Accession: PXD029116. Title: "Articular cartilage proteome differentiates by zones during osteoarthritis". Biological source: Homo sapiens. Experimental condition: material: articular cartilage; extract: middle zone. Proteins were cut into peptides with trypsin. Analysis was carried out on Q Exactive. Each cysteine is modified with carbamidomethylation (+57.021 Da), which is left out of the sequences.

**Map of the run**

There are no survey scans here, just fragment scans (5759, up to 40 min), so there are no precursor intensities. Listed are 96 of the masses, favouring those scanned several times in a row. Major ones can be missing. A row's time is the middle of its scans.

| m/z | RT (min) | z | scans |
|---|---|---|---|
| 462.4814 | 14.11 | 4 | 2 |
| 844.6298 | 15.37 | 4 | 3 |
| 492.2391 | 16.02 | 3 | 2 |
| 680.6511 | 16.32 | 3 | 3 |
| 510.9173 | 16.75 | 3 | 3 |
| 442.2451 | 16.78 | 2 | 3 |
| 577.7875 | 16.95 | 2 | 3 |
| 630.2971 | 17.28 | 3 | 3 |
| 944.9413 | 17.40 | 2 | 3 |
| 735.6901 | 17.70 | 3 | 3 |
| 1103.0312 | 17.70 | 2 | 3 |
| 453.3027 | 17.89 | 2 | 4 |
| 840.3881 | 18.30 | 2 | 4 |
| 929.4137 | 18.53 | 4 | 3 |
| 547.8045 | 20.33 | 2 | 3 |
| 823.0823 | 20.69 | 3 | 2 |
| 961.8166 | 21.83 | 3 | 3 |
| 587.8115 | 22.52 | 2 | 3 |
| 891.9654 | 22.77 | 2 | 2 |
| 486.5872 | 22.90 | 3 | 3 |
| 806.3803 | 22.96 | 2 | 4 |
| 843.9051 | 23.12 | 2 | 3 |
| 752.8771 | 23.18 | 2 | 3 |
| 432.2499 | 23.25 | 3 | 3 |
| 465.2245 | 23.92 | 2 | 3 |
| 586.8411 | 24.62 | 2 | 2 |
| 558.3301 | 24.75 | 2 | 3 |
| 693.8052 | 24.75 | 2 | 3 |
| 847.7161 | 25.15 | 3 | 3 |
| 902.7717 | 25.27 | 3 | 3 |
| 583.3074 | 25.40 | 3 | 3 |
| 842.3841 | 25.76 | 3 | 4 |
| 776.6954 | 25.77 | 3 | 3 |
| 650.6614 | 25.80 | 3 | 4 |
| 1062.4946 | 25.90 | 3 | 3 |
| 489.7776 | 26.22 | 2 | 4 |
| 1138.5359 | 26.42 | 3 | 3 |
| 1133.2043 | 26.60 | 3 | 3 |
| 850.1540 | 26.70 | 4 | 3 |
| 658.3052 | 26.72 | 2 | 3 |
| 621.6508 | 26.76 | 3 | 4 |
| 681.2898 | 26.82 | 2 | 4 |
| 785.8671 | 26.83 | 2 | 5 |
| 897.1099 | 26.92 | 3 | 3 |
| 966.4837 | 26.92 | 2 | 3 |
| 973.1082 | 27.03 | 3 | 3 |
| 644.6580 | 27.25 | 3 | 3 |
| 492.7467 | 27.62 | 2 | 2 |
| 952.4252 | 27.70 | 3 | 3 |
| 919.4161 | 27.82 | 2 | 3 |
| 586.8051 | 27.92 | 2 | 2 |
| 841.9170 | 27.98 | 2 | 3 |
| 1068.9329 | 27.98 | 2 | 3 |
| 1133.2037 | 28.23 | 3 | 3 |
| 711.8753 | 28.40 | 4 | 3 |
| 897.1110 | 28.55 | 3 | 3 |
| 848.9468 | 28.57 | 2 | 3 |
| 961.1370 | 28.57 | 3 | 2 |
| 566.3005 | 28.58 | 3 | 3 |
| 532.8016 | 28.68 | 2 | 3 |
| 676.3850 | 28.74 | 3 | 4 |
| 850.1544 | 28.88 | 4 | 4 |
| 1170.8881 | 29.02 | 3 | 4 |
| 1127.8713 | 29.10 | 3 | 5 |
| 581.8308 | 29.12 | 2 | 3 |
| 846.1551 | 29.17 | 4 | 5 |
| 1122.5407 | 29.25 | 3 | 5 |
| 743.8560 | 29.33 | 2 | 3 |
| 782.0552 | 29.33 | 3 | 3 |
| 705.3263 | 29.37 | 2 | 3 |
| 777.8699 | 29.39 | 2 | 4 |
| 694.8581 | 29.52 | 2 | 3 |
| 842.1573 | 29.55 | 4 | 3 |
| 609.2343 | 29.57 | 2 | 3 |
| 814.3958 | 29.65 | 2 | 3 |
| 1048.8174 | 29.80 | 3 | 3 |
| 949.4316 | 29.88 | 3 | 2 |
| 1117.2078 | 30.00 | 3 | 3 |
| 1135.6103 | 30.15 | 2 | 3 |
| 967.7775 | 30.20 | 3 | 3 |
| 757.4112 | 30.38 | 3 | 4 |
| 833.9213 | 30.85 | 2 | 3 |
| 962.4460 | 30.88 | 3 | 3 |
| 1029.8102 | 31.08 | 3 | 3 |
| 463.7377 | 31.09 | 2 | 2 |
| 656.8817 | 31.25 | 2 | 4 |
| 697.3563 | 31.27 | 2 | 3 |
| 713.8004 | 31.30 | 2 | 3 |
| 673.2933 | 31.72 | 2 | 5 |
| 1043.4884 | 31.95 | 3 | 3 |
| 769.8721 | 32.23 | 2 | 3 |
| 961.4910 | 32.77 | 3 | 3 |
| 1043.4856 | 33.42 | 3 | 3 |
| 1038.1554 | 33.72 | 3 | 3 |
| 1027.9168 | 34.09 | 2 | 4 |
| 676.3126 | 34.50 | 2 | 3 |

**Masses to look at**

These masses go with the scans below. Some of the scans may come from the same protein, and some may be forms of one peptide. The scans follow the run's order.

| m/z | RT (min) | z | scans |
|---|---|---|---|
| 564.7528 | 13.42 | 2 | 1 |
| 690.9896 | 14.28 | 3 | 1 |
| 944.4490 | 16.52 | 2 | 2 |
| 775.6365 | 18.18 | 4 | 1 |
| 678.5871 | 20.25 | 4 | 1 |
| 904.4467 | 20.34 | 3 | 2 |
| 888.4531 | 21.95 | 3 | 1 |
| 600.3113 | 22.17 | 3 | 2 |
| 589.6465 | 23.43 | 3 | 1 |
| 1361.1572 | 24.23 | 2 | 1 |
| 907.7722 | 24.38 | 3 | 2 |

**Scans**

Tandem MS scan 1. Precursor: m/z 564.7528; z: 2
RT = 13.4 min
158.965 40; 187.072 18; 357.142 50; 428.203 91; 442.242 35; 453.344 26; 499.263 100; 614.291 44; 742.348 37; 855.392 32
Shortlist:
- EGSP[Oxidation]GADGPP[Oxidation]GR (fair, 70%)
From: Collagen alpha-1(II) chain (COL2A1, P02458), if the peptide is right
Peak annotations:
- 187.072: b2
- 357.142: internal-P[Oxidation]GAD
- 428.203: y9(2+)
- 442.242: y4
- 499.263: y5
- 614.291: y6
- 742.348: y8
- 855.392: y9

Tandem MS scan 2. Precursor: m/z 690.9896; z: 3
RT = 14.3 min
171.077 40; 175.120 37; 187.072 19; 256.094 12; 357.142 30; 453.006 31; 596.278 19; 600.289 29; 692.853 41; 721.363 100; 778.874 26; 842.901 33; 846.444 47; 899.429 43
Shortlist:
- EGSP[Oxidation]GADGP[Oxidation]P[Oxidation]GRDGAAGVKGDR (tentative, 40%)
From: Collagen alpha-1(II) chain (COL2A1, P02458), if the peptide is right
Peak annotations:
- 171.077: internal-P[Oxidation]G
- 175.120: y1
- 187.072: b2
- 256.094: b3-H2O
- 357.142: internal-P[Oxidation]GAD
- 692.853: y14(2+)
- 721.363: y15(2+)
- 778.874: y16(2+)
- 842.901: y18(2+)
- 899.429: y19(2+)

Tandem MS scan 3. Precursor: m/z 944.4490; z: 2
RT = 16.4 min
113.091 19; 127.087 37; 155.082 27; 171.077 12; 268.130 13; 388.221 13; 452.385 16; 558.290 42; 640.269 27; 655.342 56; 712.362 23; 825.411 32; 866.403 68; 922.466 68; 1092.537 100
Shortlist:
- VGPP[Oxidation]GSNGNP[Oxidation]GPP[Oxidation]GPP[Oxidation]GPSGK (speculative, 35%)
From: Collagen alpha-1(II) chain (COL2A1, P02458), if the peptide is right
Peak annotations:
- 127.087: internal-GP-CO
- 155.082: internal-GP
- 171.077: internal-P[Oxidation]G
- 268.130: internal-GPP[Oxidation]
- 388.221: y4
- 558.290: y6
- 655.342: y7
- 712.362: y8
- 825.411: y9
- 866.403: y19(2+)
- 922.466: y10
- 1092.537: y12

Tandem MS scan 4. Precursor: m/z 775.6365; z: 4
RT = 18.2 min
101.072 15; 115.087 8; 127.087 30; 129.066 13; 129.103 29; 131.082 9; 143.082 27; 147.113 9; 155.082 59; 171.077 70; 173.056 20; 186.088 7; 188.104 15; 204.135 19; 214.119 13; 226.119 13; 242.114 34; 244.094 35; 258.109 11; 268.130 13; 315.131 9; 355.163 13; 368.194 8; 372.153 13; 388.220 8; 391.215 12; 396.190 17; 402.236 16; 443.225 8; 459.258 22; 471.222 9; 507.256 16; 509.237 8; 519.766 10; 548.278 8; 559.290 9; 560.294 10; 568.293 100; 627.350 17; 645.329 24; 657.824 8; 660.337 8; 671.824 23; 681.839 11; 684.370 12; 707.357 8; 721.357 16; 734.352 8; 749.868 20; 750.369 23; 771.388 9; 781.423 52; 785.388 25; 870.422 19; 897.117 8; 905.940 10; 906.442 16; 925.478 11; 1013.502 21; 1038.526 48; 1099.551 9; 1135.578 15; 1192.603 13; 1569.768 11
Shortlist:
- DGAAGVKGDRGETGAVGAP[Oxidation]GAPGPP[Oxidation]GSPGPAGPTGK (fair, 75%)
From: Collagen alpha-1(II) chain (COL2A1, P02458), if the peptide is right
Peak annotations:
- 101.072: internal-GA-CO
- 115.087: internal-AA-CO
- 127.087: internal-PG-CO
- 129.066: internal-GA
- 129.103: y1-H2O
- 143.082: internal-AA
- 147.113: y1
- 155.082: internal-PG
- 171.077: internal-P[Oxidation]G
- 173.056: b2
- 204.135: y2
- 226.119: internal-GAP
- 242.114: internal-GAP[Oxidation]
- 244.094: b3
- 258.109: internal-P[Oxidation]GS
- 268.130: internal-GPP[Oxidation]
- 315.131: b4
- 355.163: internal-PP[Oxidation]GS
- 372.153: b5
- 391.215: y9(2+)
- 396.190: internal-P[Oxidation]GAPG
- 402.236: y4
- 443.225: a6
- 459.258: y5
- 471.222: b6
- 509.237: internal-PGPP[Oxidation]GS
- 519.766: y12(2+)
- 559.290: y13-H2O(2+)
- 568.293: y13(2+)
- 627.350: y7
- 645.329: y15(2+)
- 671.824: b15(2+)
- 684.370: y8
- 721.357: b16(2+)
- 749.868: b17(2+)
- 750.369: b17(2+) iso1
- 781.423: y9
- 785.388: b18(2+)
- 870.422: b20(2+)
- 905.940: b21(2+)
- 906.442: b21(2+) iso1
- 925.478: y11
- 1038.526: y12
- 1135.578: y13
- 1192.603: y14
- 1569.768: b18

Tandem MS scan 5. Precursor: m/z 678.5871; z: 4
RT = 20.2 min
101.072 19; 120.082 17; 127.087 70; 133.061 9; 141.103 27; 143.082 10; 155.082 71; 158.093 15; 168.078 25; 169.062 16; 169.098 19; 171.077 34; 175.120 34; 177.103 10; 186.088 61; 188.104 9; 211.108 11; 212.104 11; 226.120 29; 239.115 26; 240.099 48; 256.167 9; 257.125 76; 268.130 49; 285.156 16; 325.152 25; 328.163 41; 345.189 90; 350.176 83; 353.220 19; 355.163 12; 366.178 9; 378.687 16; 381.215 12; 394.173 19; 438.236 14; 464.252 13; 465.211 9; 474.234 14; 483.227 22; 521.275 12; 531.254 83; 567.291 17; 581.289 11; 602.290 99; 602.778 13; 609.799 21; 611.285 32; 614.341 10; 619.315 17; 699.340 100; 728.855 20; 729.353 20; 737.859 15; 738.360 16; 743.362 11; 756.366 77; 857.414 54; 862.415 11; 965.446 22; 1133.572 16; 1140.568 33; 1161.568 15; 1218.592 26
Shortlist:
- QGAPGASGDRGPP[Oxidation]GPVGPP[Oxidation]GLTGPAGEP[Oxidation]GR (speculative, 30%)
From: Collagen alpha-1(II) chain (COL2A1, P02458), if the peptide is right
Peak annotations:
- 101.072: a1
- 127.087: internal-PG-CO
- 141.103: internal-AP-CO
- 143.082: internal-P[Oxidation]G-CO
- 155.082: internal-PG
- 158.093: a2
- 168.078: b2-H2O
- 169.062: b2-NH3
- 169.098: internal-AP
- 171.077: internal-P[Oxidation]G
- 175.120: y1
- 186.088: b2
- 211.108: internal-PP[Oxidation]
- 226.120: internal-GAP
- 239.115: b3-H2O
- 240.099: b3-NH3
- 257.125: b3
- 268.130: internal-GPP[Oxidation]
- 325.152: internal-GPP[Oxidation]G
- 328.163: y3-NH3
- 345.189: y3
- 350.176: y7(2+)
- 355.163: internal-PAGE
- 378.687: y8(2+)
- 381.215: internal-PP[Oxidation]GL
- 394.173: b5-NH3
- 464.252: internal-PP[Oxidation]GPV
- 465.211: b6-NH3
- 474.234: y4
- 521.275: internal-PP[Oxidation]GPVG
- 531.254: y5
- 602.290: y6
- 602.778: b14-NH3(2+)
- 611.285: b14(2+)
- 619.315: y13(2+)
- 699.340: y7
- 728.855: b17-H2O(2+)
- 729.353: b17-H2O(2+) iso1
- 737.859: b17(2+)
- 738.360: y8-H2O
- 756.366: y8
- 857.414: y9
- 862.415: b20-H2O(2+)
- 1140.568: y12

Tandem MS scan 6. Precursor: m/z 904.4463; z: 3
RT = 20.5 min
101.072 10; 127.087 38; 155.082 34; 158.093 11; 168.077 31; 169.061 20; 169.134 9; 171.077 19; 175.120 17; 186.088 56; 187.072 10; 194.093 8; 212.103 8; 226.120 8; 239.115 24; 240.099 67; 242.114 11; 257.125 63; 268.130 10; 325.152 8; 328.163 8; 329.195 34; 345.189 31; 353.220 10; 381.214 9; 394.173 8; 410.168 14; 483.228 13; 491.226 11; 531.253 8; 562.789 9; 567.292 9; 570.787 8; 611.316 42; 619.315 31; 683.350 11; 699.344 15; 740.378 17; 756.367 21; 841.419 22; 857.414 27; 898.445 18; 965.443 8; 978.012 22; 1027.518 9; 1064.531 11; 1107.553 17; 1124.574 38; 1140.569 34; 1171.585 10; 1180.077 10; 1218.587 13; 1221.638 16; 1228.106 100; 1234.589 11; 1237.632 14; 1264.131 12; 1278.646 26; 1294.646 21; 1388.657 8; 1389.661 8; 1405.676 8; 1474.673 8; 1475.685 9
Shortlist: not identified

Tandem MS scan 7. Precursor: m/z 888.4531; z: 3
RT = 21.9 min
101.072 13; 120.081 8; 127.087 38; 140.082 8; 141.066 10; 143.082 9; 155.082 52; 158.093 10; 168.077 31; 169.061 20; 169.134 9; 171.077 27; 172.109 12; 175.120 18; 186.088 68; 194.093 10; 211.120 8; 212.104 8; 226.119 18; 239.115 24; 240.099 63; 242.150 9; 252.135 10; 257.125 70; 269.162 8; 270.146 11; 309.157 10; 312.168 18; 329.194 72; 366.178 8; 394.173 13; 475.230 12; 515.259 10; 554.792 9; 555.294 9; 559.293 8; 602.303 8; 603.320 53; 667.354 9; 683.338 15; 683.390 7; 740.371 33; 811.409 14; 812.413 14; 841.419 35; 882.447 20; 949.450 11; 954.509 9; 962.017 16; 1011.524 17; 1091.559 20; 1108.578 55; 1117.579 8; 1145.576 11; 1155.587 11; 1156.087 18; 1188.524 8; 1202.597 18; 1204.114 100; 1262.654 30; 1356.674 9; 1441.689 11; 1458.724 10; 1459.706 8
Shortlist:
- QGAPGASGDRGPPGPVGPPGLTGPAGEPGR (firm, 99%)
From: Collagen alpha-1(II) chain (COL2A1, P02458)
Peak annotations:
- 101.072: a1
- 127.087: internal-PG-CO
- 155.082: internal-PG
- 158.093: a2
- 168.077: b2-H2O
- 169.061: b2-NH3
- 175.120: y1
- 186.088: b2
- 226.119: internal-GAP
- 239.115: b3-H2O
- 240.099: b3-NH3
- 252.135: internal-GPP
- 257.125: b3
- 309.157: internal-GPPG
- 312.168: y3-NH3
- 329.194: y3
- 394.173: b5-NH3
- 515.259: y5
- 554.792: y12(2+)
- 555.294: y12(2+) iso1
- 603.320: y13(2+)
- 740.371: y8
- 841.419: y9
- 882.447: precursor-H2O(3+)
- 954.509: y10
- 962.017: y21(2+)
- 1011.524: y11
- 1091.559: y24(2+)
- 1108.578: y12
- 1155.587: y26(2+)
- 1156.087: y26(2+) iso1
- 1204.114: y27(2+)
- 1262.654: y14
- 1441.689: b17-NH3
- 1458.724: b17

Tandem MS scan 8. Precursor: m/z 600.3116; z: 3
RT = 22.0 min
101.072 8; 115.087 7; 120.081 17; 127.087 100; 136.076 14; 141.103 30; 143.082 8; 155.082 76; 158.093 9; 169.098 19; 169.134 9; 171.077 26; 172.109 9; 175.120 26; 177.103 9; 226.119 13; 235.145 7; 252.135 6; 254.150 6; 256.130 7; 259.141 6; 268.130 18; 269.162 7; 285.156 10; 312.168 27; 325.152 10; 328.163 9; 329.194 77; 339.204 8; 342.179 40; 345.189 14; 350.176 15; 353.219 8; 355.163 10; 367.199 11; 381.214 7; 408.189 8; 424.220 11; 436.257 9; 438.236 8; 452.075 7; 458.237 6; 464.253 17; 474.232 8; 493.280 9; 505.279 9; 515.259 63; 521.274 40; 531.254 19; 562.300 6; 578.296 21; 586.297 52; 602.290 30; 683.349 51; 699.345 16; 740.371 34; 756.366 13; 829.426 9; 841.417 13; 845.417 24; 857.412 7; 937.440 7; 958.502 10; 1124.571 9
Against scan 7, this peptide measures about 864.42 Da lighter. Recurring here: scan 7's y1, y3, y5, y8 and y9.
Shortlist:
- GPP[Oxidation]GPVGPP[Oxidation]GLTGPAGEPGR (fair, 65%)
- GP[Oxidation]PGPVGPP[Oxidation]GLTGPAGEPGR (speculative, 5%)
Localization is not certain.
From: Collagen alpha-1(II) chain (COL2A1, P02458), if the peptide is right
Peak annotations, assuming the first:
- 127.087: a2
- 141.103: internal-PA-CO
- 143.082: internal-P[Oxidation]G-CO
- 155.082: b2
- 158.093: y1-NH3
- 169.098: internal-PA
- 171.077: internal-P[Oxidation]G
- 175.120: y1
- 226.119: internal-GPA
- 254.150: internal-GPV
- 256.130: internal-TGP
- 268.130: b3
- 312.168: y3-NH3
- 325.152: b4
- 329.194: y3
- 342.179: y7(2+)
- 355.163: internal-PAGE
- 367.199: internal-P[Oxidation]GPV
- 381.214: internal-PP[Oxidation]GL
- 424.220: internal-P[Oxidation]GPVG
- 458.237: y4
- 464.253: internal-PP[Oxidation]GPV
- 493.280: a6
- 515.259: y5
- 521.274: b6
- 578.296: b7
- 586.297: y6
- 683.349: y7
- 740.371: y8
- 841.417: y9
- 845.417: b10
- 958.502: b11
- 1124.571: y12

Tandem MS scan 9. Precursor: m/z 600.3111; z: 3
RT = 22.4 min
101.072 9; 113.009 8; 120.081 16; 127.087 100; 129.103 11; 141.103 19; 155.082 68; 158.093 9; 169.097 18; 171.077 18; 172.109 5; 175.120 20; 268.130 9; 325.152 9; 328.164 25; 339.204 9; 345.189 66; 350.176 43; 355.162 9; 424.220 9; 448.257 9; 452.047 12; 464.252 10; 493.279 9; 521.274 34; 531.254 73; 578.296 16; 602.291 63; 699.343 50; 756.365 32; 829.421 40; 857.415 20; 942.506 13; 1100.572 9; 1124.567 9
Shortlist:
- GPP[Oxidation]GPVGPPGLTGPAGEP[Oxidation]GR (fair, 65%)
- GP[Oxidation]PGPVGPPGLTGPAGEP[Oxidation]GR (speculative, 5%)
Localization is not certain.
From: Collagen alpha-1(II) chain (COL2A1, P02458), if the peptide is right
Peak annotations, assuming the first:
- 127.087: a2
- 141.103: internal-PA-CO
- 155.082: b2
- 158.093: y1-NH3
- 169.097: internal-PA
- 171.077: internal-P[Oxidation]G
- 175.120: y1
- 268.130: b3
- 325.152: b4
- 328.164: y3-NH3
- 345.189: y3
- 350.176: y7(2+)
- 355.162: internal-PAGE
- 424.220: internal-P[Oxidation]GPVG
- 448.257: internal-PVGPP
- 464.252: internal-PP[Oxidation]GPV
- 493.279: a6
- 521.274: b6
- 531.254: y5
- 578.296: b7
- 602.291: y6
- 699.343: y7
- 756.365: y8
- 829.421: b10
- 857.415: y9
- 942.506: b11
- 1100.572: b13
- 1124.567: y12

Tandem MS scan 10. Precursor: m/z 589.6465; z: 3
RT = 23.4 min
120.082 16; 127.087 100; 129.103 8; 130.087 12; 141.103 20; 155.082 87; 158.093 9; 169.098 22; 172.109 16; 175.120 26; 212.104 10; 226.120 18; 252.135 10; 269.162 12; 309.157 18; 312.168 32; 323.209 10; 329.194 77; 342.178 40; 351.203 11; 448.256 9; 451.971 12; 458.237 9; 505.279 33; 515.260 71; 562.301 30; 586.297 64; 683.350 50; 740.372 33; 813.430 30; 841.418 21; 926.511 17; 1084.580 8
Compared with scan 7, the neutral mass is about 896.42 Da lighter. Shared peaks include that scan's y1, y3, y5, y8 and y9. Moved by the same mass: scan 7's b17 to 562.301 (b7 here).
Shortlist:
- GPPGPVGPPGLTGPAGEPGR (firm, 99%)
From: Collagen alpha-1(II) chain (COL2A1, P02458)
Peak annotations:
- 127.087: a2
- 141.103: internal-PA-CO
- 155.082: b2
- 158.093: y1-NH3
- 169.098: internal-PA
- 175.120: y1
- 226.120: internal-GPA
- 252.135: b3
- 309.157: b4
- 312.168: y3-NH3
- 329.194: y3
- 342.178: y7(2+)
- 351.203: internal-PGPV
- 448.256: internal-PPGPV
- 458.237: y4
- 505.279: b6
- 515.260: y5
- 562.301: b7
- 586.297: y6
- 683.350: y7
- 740.372: y8
- 813.430: b10
- 841.418: y9
- 926.511: b11
- 1084.580: b13

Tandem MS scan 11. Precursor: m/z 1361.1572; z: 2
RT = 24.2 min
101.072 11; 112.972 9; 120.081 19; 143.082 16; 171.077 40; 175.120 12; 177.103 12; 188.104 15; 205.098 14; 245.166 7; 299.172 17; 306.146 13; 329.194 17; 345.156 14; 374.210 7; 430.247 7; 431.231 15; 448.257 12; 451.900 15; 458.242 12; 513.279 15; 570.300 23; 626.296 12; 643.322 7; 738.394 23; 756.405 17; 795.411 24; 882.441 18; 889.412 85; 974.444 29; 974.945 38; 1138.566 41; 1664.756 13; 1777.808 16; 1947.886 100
Shortlist:
- GFTGLQGLP[Oxidation]GP[Oxidation]P[Oxidation]GPSGDQGASGPAGPSGPR (speculative, 30%)
- GFTGLQGLP[Oxidation]GPP[Oxidation]GP[Oxidation]SGDQGASGPAGPSGPR (speculative, 5%)
Localization is not certain.
From: Collagen alpha-1(II) chain (COL2A1, P02458), if the peptide is right
Peak annotations, assuming the first:
- 101.072: immonium Q
- 120.081: immonium F
- 143.082: internal-P[Oxidation]G-CO
- 171.077: internal-P[Oxidation]G
- 175.120: y1
- 177.103: a2
- 205.098: b2
- 299.172: internal-GLQ
- 306.146: b3
- 329.194: y3
- 345.156: b4-H2O
- 458.242: b5-H2O
- 513.279: y5
- 570.300: y6
- 643.322: b7-H2O
- 738.394: y8
- 756.405: b8-H2O
- 795.411: y9
- 882.441: y10
- 889.412: y20(2+)
- 974.444: y22(2+)
- 974.945: y22(2+) iso1
- 1138.566: y13
- 1664.756: y19
- 1777.808: y20
- 1947.886: y22

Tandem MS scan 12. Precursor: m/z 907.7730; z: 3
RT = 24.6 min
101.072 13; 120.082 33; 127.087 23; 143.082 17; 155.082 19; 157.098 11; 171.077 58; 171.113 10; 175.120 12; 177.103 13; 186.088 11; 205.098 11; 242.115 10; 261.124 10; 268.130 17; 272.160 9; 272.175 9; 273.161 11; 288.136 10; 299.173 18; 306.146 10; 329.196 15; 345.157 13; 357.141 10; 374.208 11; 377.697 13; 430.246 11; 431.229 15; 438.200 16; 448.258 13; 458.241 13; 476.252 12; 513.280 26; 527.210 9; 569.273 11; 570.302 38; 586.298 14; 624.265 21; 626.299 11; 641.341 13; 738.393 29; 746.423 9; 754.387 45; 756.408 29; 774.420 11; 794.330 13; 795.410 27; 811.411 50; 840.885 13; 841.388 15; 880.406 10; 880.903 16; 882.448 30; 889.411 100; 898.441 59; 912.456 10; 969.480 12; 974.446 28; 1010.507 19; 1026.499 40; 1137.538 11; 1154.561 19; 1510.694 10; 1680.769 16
Shortlist:
- GFTGLQGLP[Oxidation]GPP[Oxidation]GPSGDQGASGP[Oxidation]AGPSGPR (fair, 70%)
From: Collagen alpha-1(II) chain (COL2A1, P02458), if the peptide is right
Peak annotations:
- 101.072: immonium Q
- 120.082: immonium F
- 127.087: internal-GP-CO
- 143.082: internal-P[Oxidation]G-CO
- 155.082: internal-GP
- 171.077: internal-P[Oxidation]G
- 171.113: internal-GL
- 175.120: y1
- 177.103: a2
- 186.088: internal-QG
- 205.098: b2
- 242.115: internal-GPS
- 268.130: internal-P[Oxidation]GP
- 272.160: internal-TGL
- 272.175: y2
- 288.136: b3-H2O
- 299.173: internal-GLQ
- 306.146: b3
- 329.196: y3
- 345.157: b4-H2O
- 357.141: internal-PSGD
- 377.697: y8(2+)
- 438.200: internal-P[Oxidation]GPP[Oxidation]G
- 448.258: a5
- 458.241: b5-H2O
- 476.252: b5
- 513.280: y5
- 527.210: internal-P[Oxidation]GPSGD
- 569.273: y13-NH3(2+)
- 570.302: y6
- 586.298: b6-H2O
- 641.341: y7
- 746.423: a8
- 754.387: y8
- 756.408: b8-H2O
- 774.420: b8
- 811.411: y9
- 840.885: y19(2+)
- 841.388: y19(2+) iso1
- 880.406: y20-H2O(2+)
- 880.903: y20-NH3(2+)
- 889.411: y20(2+)
- 898.441: y10
- 969.480: y11
- 974.446: y22(2+)
- 1026.499: y12
- 1510.694: y17
- 1680.769: y19

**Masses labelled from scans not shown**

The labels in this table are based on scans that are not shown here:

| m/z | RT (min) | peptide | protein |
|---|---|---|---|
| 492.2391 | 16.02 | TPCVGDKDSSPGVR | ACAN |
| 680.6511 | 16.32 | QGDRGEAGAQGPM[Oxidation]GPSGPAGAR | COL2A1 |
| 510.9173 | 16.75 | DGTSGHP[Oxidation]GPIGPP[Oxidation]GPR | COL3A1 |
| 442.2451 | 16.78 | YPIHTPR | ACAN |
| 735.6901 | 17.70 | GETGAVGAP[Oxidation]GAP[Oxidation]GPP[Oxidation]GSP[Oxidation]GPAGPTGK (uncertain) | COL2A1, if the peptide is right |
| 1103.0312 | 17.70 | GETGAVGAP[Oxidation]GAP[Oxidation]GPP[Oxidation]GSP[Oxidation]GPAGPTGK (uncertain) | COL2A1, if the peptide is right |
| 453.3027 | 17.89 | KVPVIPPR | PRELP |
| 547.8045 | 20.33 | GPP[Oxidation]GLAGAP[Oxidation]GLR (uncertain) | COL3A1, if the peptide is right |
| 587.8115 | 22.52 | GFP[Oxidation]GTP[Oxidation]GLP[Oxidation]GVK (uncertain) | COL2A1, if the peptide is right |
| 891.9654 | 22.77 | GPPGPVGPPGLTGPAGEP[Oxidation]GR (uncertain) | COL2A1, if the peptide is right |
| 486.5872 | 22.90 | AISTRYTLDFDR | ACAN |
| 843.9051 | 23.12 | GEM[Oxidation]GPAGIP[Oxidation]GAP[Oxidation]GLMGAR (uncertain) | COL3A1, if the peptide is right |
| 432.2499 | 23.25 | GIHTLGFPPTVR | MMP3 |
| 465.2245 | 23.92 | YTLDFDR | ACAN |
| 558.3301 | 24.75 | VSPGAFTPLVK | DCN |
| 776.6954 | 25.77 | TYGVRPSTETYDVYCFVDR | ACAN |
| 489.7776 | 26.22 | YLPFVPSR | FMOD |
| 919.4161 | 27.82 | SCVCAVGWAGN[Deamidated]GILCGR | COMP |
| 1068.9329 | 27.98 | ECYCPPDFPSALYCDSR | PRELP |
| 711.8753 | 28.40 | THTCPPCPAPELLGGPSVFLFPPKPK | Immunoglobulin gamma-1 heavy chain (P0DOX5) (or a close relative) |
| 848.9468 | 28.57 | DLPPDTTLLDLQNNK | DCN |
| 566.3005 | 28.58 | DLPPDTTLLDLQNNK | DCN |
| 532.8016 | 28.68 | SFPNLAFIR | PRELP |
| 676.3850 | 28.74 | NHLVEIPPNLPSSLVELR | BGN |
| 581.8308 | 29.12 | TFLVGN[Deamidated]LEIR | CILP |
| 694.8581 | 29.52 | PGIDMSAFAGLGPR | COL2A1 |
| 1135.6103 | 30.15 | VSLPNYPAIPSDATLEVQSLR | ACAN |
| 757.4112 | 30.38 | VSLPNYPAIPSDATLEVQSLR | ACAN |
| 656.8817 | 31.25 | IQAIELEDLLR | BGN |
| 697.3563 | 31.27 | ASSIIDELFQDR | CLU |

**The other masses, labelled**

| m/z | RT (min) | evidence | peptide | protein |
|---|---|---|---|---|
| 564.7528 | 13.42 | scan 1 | EGSP[Oxidation]GADGPP[Oxidation]GR (uncertain) | COL2A1, if the peptide is right |
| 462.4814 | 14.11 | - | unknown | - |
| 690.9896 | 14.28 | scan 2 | EGSP[Oxidation]GADGP[Oxidation]P[Oxidation]GRDGAAGVKGDR (only a guess) | COL2A1, if the peptide is right |
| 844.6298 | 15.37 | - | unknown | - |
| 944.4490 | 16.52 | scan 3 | VGPP[Oxidation]GSNGNP[Oxidation]GPP[Oxidation]GPP[Oxidation]GPSGK (only a guess) | COL2A1, if the peptide is right |
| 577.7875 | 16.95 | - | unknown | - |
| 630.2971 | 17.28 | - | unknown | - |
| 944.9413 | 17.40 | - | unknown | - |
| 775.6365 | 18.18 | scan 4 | DGAAGVKGDRGETGAVGAP[Oxidation]GAPGPP[Oxidation]GSPGPAGPTGK (uncertain) | COL2A1, if the peptide is right |
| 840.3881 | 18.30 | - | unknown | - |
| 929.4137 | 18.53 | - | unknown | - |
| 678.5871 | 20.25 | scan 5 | QGAPGASGDRGPP[Oxidation]GPVGPP[Oxidation]GLTGPAGEP[Oxidation]GR (only a guess) | COL2A1, if the peptide is right |
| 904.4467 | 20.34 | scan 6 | unknown | - |
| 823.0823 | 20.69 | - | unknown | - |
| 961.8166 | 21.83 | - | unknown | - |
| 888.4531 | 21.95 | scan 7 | QGAPGASGDRGPPGPVGPPGLTGPAGEPGR | COL2A1 |
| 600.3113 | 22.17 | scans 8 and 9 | GPP[Oxidation]GPVGPP[Oxidation]GLTGPAGEPGR (uncertain) | COL2A1, if the peptide is right |
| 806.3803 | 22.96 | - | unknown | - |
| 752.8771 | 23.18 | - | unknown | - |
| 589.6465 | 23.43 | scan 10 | GPPGPVGPPGLTGPAGEPGR | COL2A1 |
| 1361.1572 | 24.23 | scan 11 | GFTGLQGLP[Oxidation]GP[Oxidation]P[Oxidation]GPSGDQGASGPAGPSGPR (only a guess) | COL2A1, if the peptide is right |
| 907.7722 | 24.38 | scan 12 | GFTGLQGLP[Oxidation]GPP[Oxidation]GPSGDQGASGP[Oxidation]AGPSGPR (uncertain) | COL2A1, if the peptide is right |
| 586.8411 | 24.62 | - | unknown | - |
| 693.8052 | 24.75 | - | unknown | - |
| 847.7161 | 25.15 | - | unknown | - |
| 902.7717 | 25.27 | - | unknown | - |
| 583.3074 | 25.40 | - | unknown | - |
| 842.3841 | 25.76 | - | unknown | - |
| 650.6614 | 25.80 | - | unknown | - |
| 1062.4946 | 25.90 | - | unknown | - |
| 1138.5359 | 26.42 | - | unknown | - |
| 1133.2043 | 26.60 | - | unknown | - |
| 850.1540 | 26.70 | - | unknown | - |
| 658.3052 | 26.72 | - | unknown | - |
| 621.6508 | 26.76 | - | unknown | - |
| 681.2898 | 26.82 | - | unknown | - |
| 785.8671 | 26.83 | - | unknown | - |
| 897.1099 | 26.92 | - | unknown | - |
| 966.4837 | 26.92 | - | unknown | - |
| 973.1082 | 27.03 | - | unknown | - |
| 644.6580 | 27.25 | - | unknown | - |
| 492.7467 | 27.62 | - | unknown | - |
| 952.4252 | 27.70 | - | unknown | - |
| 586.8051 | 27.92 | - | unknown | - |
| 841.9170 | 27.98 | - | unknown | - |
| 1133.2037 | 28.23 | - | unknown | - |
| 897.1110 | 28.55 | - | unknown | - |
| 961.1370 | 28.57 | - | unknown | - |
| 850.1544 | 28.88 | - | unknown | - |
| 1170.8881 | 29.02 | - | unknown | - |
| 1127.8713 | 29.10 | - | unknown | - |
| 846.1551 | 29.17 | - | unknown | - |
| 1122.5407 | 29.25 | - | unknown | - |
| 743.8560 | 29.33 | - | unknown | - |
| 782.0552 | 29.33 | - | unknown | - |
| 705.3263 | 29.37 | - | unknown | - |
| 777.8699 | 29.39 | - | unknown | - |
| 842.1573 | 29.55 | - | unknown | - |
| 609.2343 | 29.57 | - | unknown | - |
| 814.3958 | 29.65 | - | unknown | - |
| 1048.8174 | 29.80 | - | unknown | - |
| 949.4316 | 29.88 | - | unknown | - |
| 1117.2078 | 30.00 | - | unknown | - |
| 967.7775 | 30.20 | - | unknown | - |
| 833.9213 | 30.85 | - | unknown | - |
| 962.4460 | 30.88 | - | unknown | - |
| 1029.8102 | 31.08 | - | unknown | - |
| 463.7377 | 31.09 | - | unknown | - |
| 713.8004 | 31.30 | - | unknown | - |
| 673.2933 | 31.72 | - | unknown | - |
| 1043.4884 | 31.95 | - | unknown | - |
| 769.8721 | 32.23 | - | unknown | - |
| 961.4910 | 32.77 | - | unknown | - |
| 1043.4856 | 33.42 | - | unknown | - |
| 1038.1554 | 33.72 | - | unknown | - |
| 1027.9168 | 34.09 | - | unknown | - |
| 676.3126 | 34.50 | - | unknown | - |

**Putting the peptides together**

- Scans 7 and 10: 2 peptides of Collagen alpha-1(II) chain (COL2A1, P02458). These scans cover residues 1007-1036 of its 1487 residues. Scans 1, 2, 3, 4, 5, 8, 9, 11 and 12 may belong here too.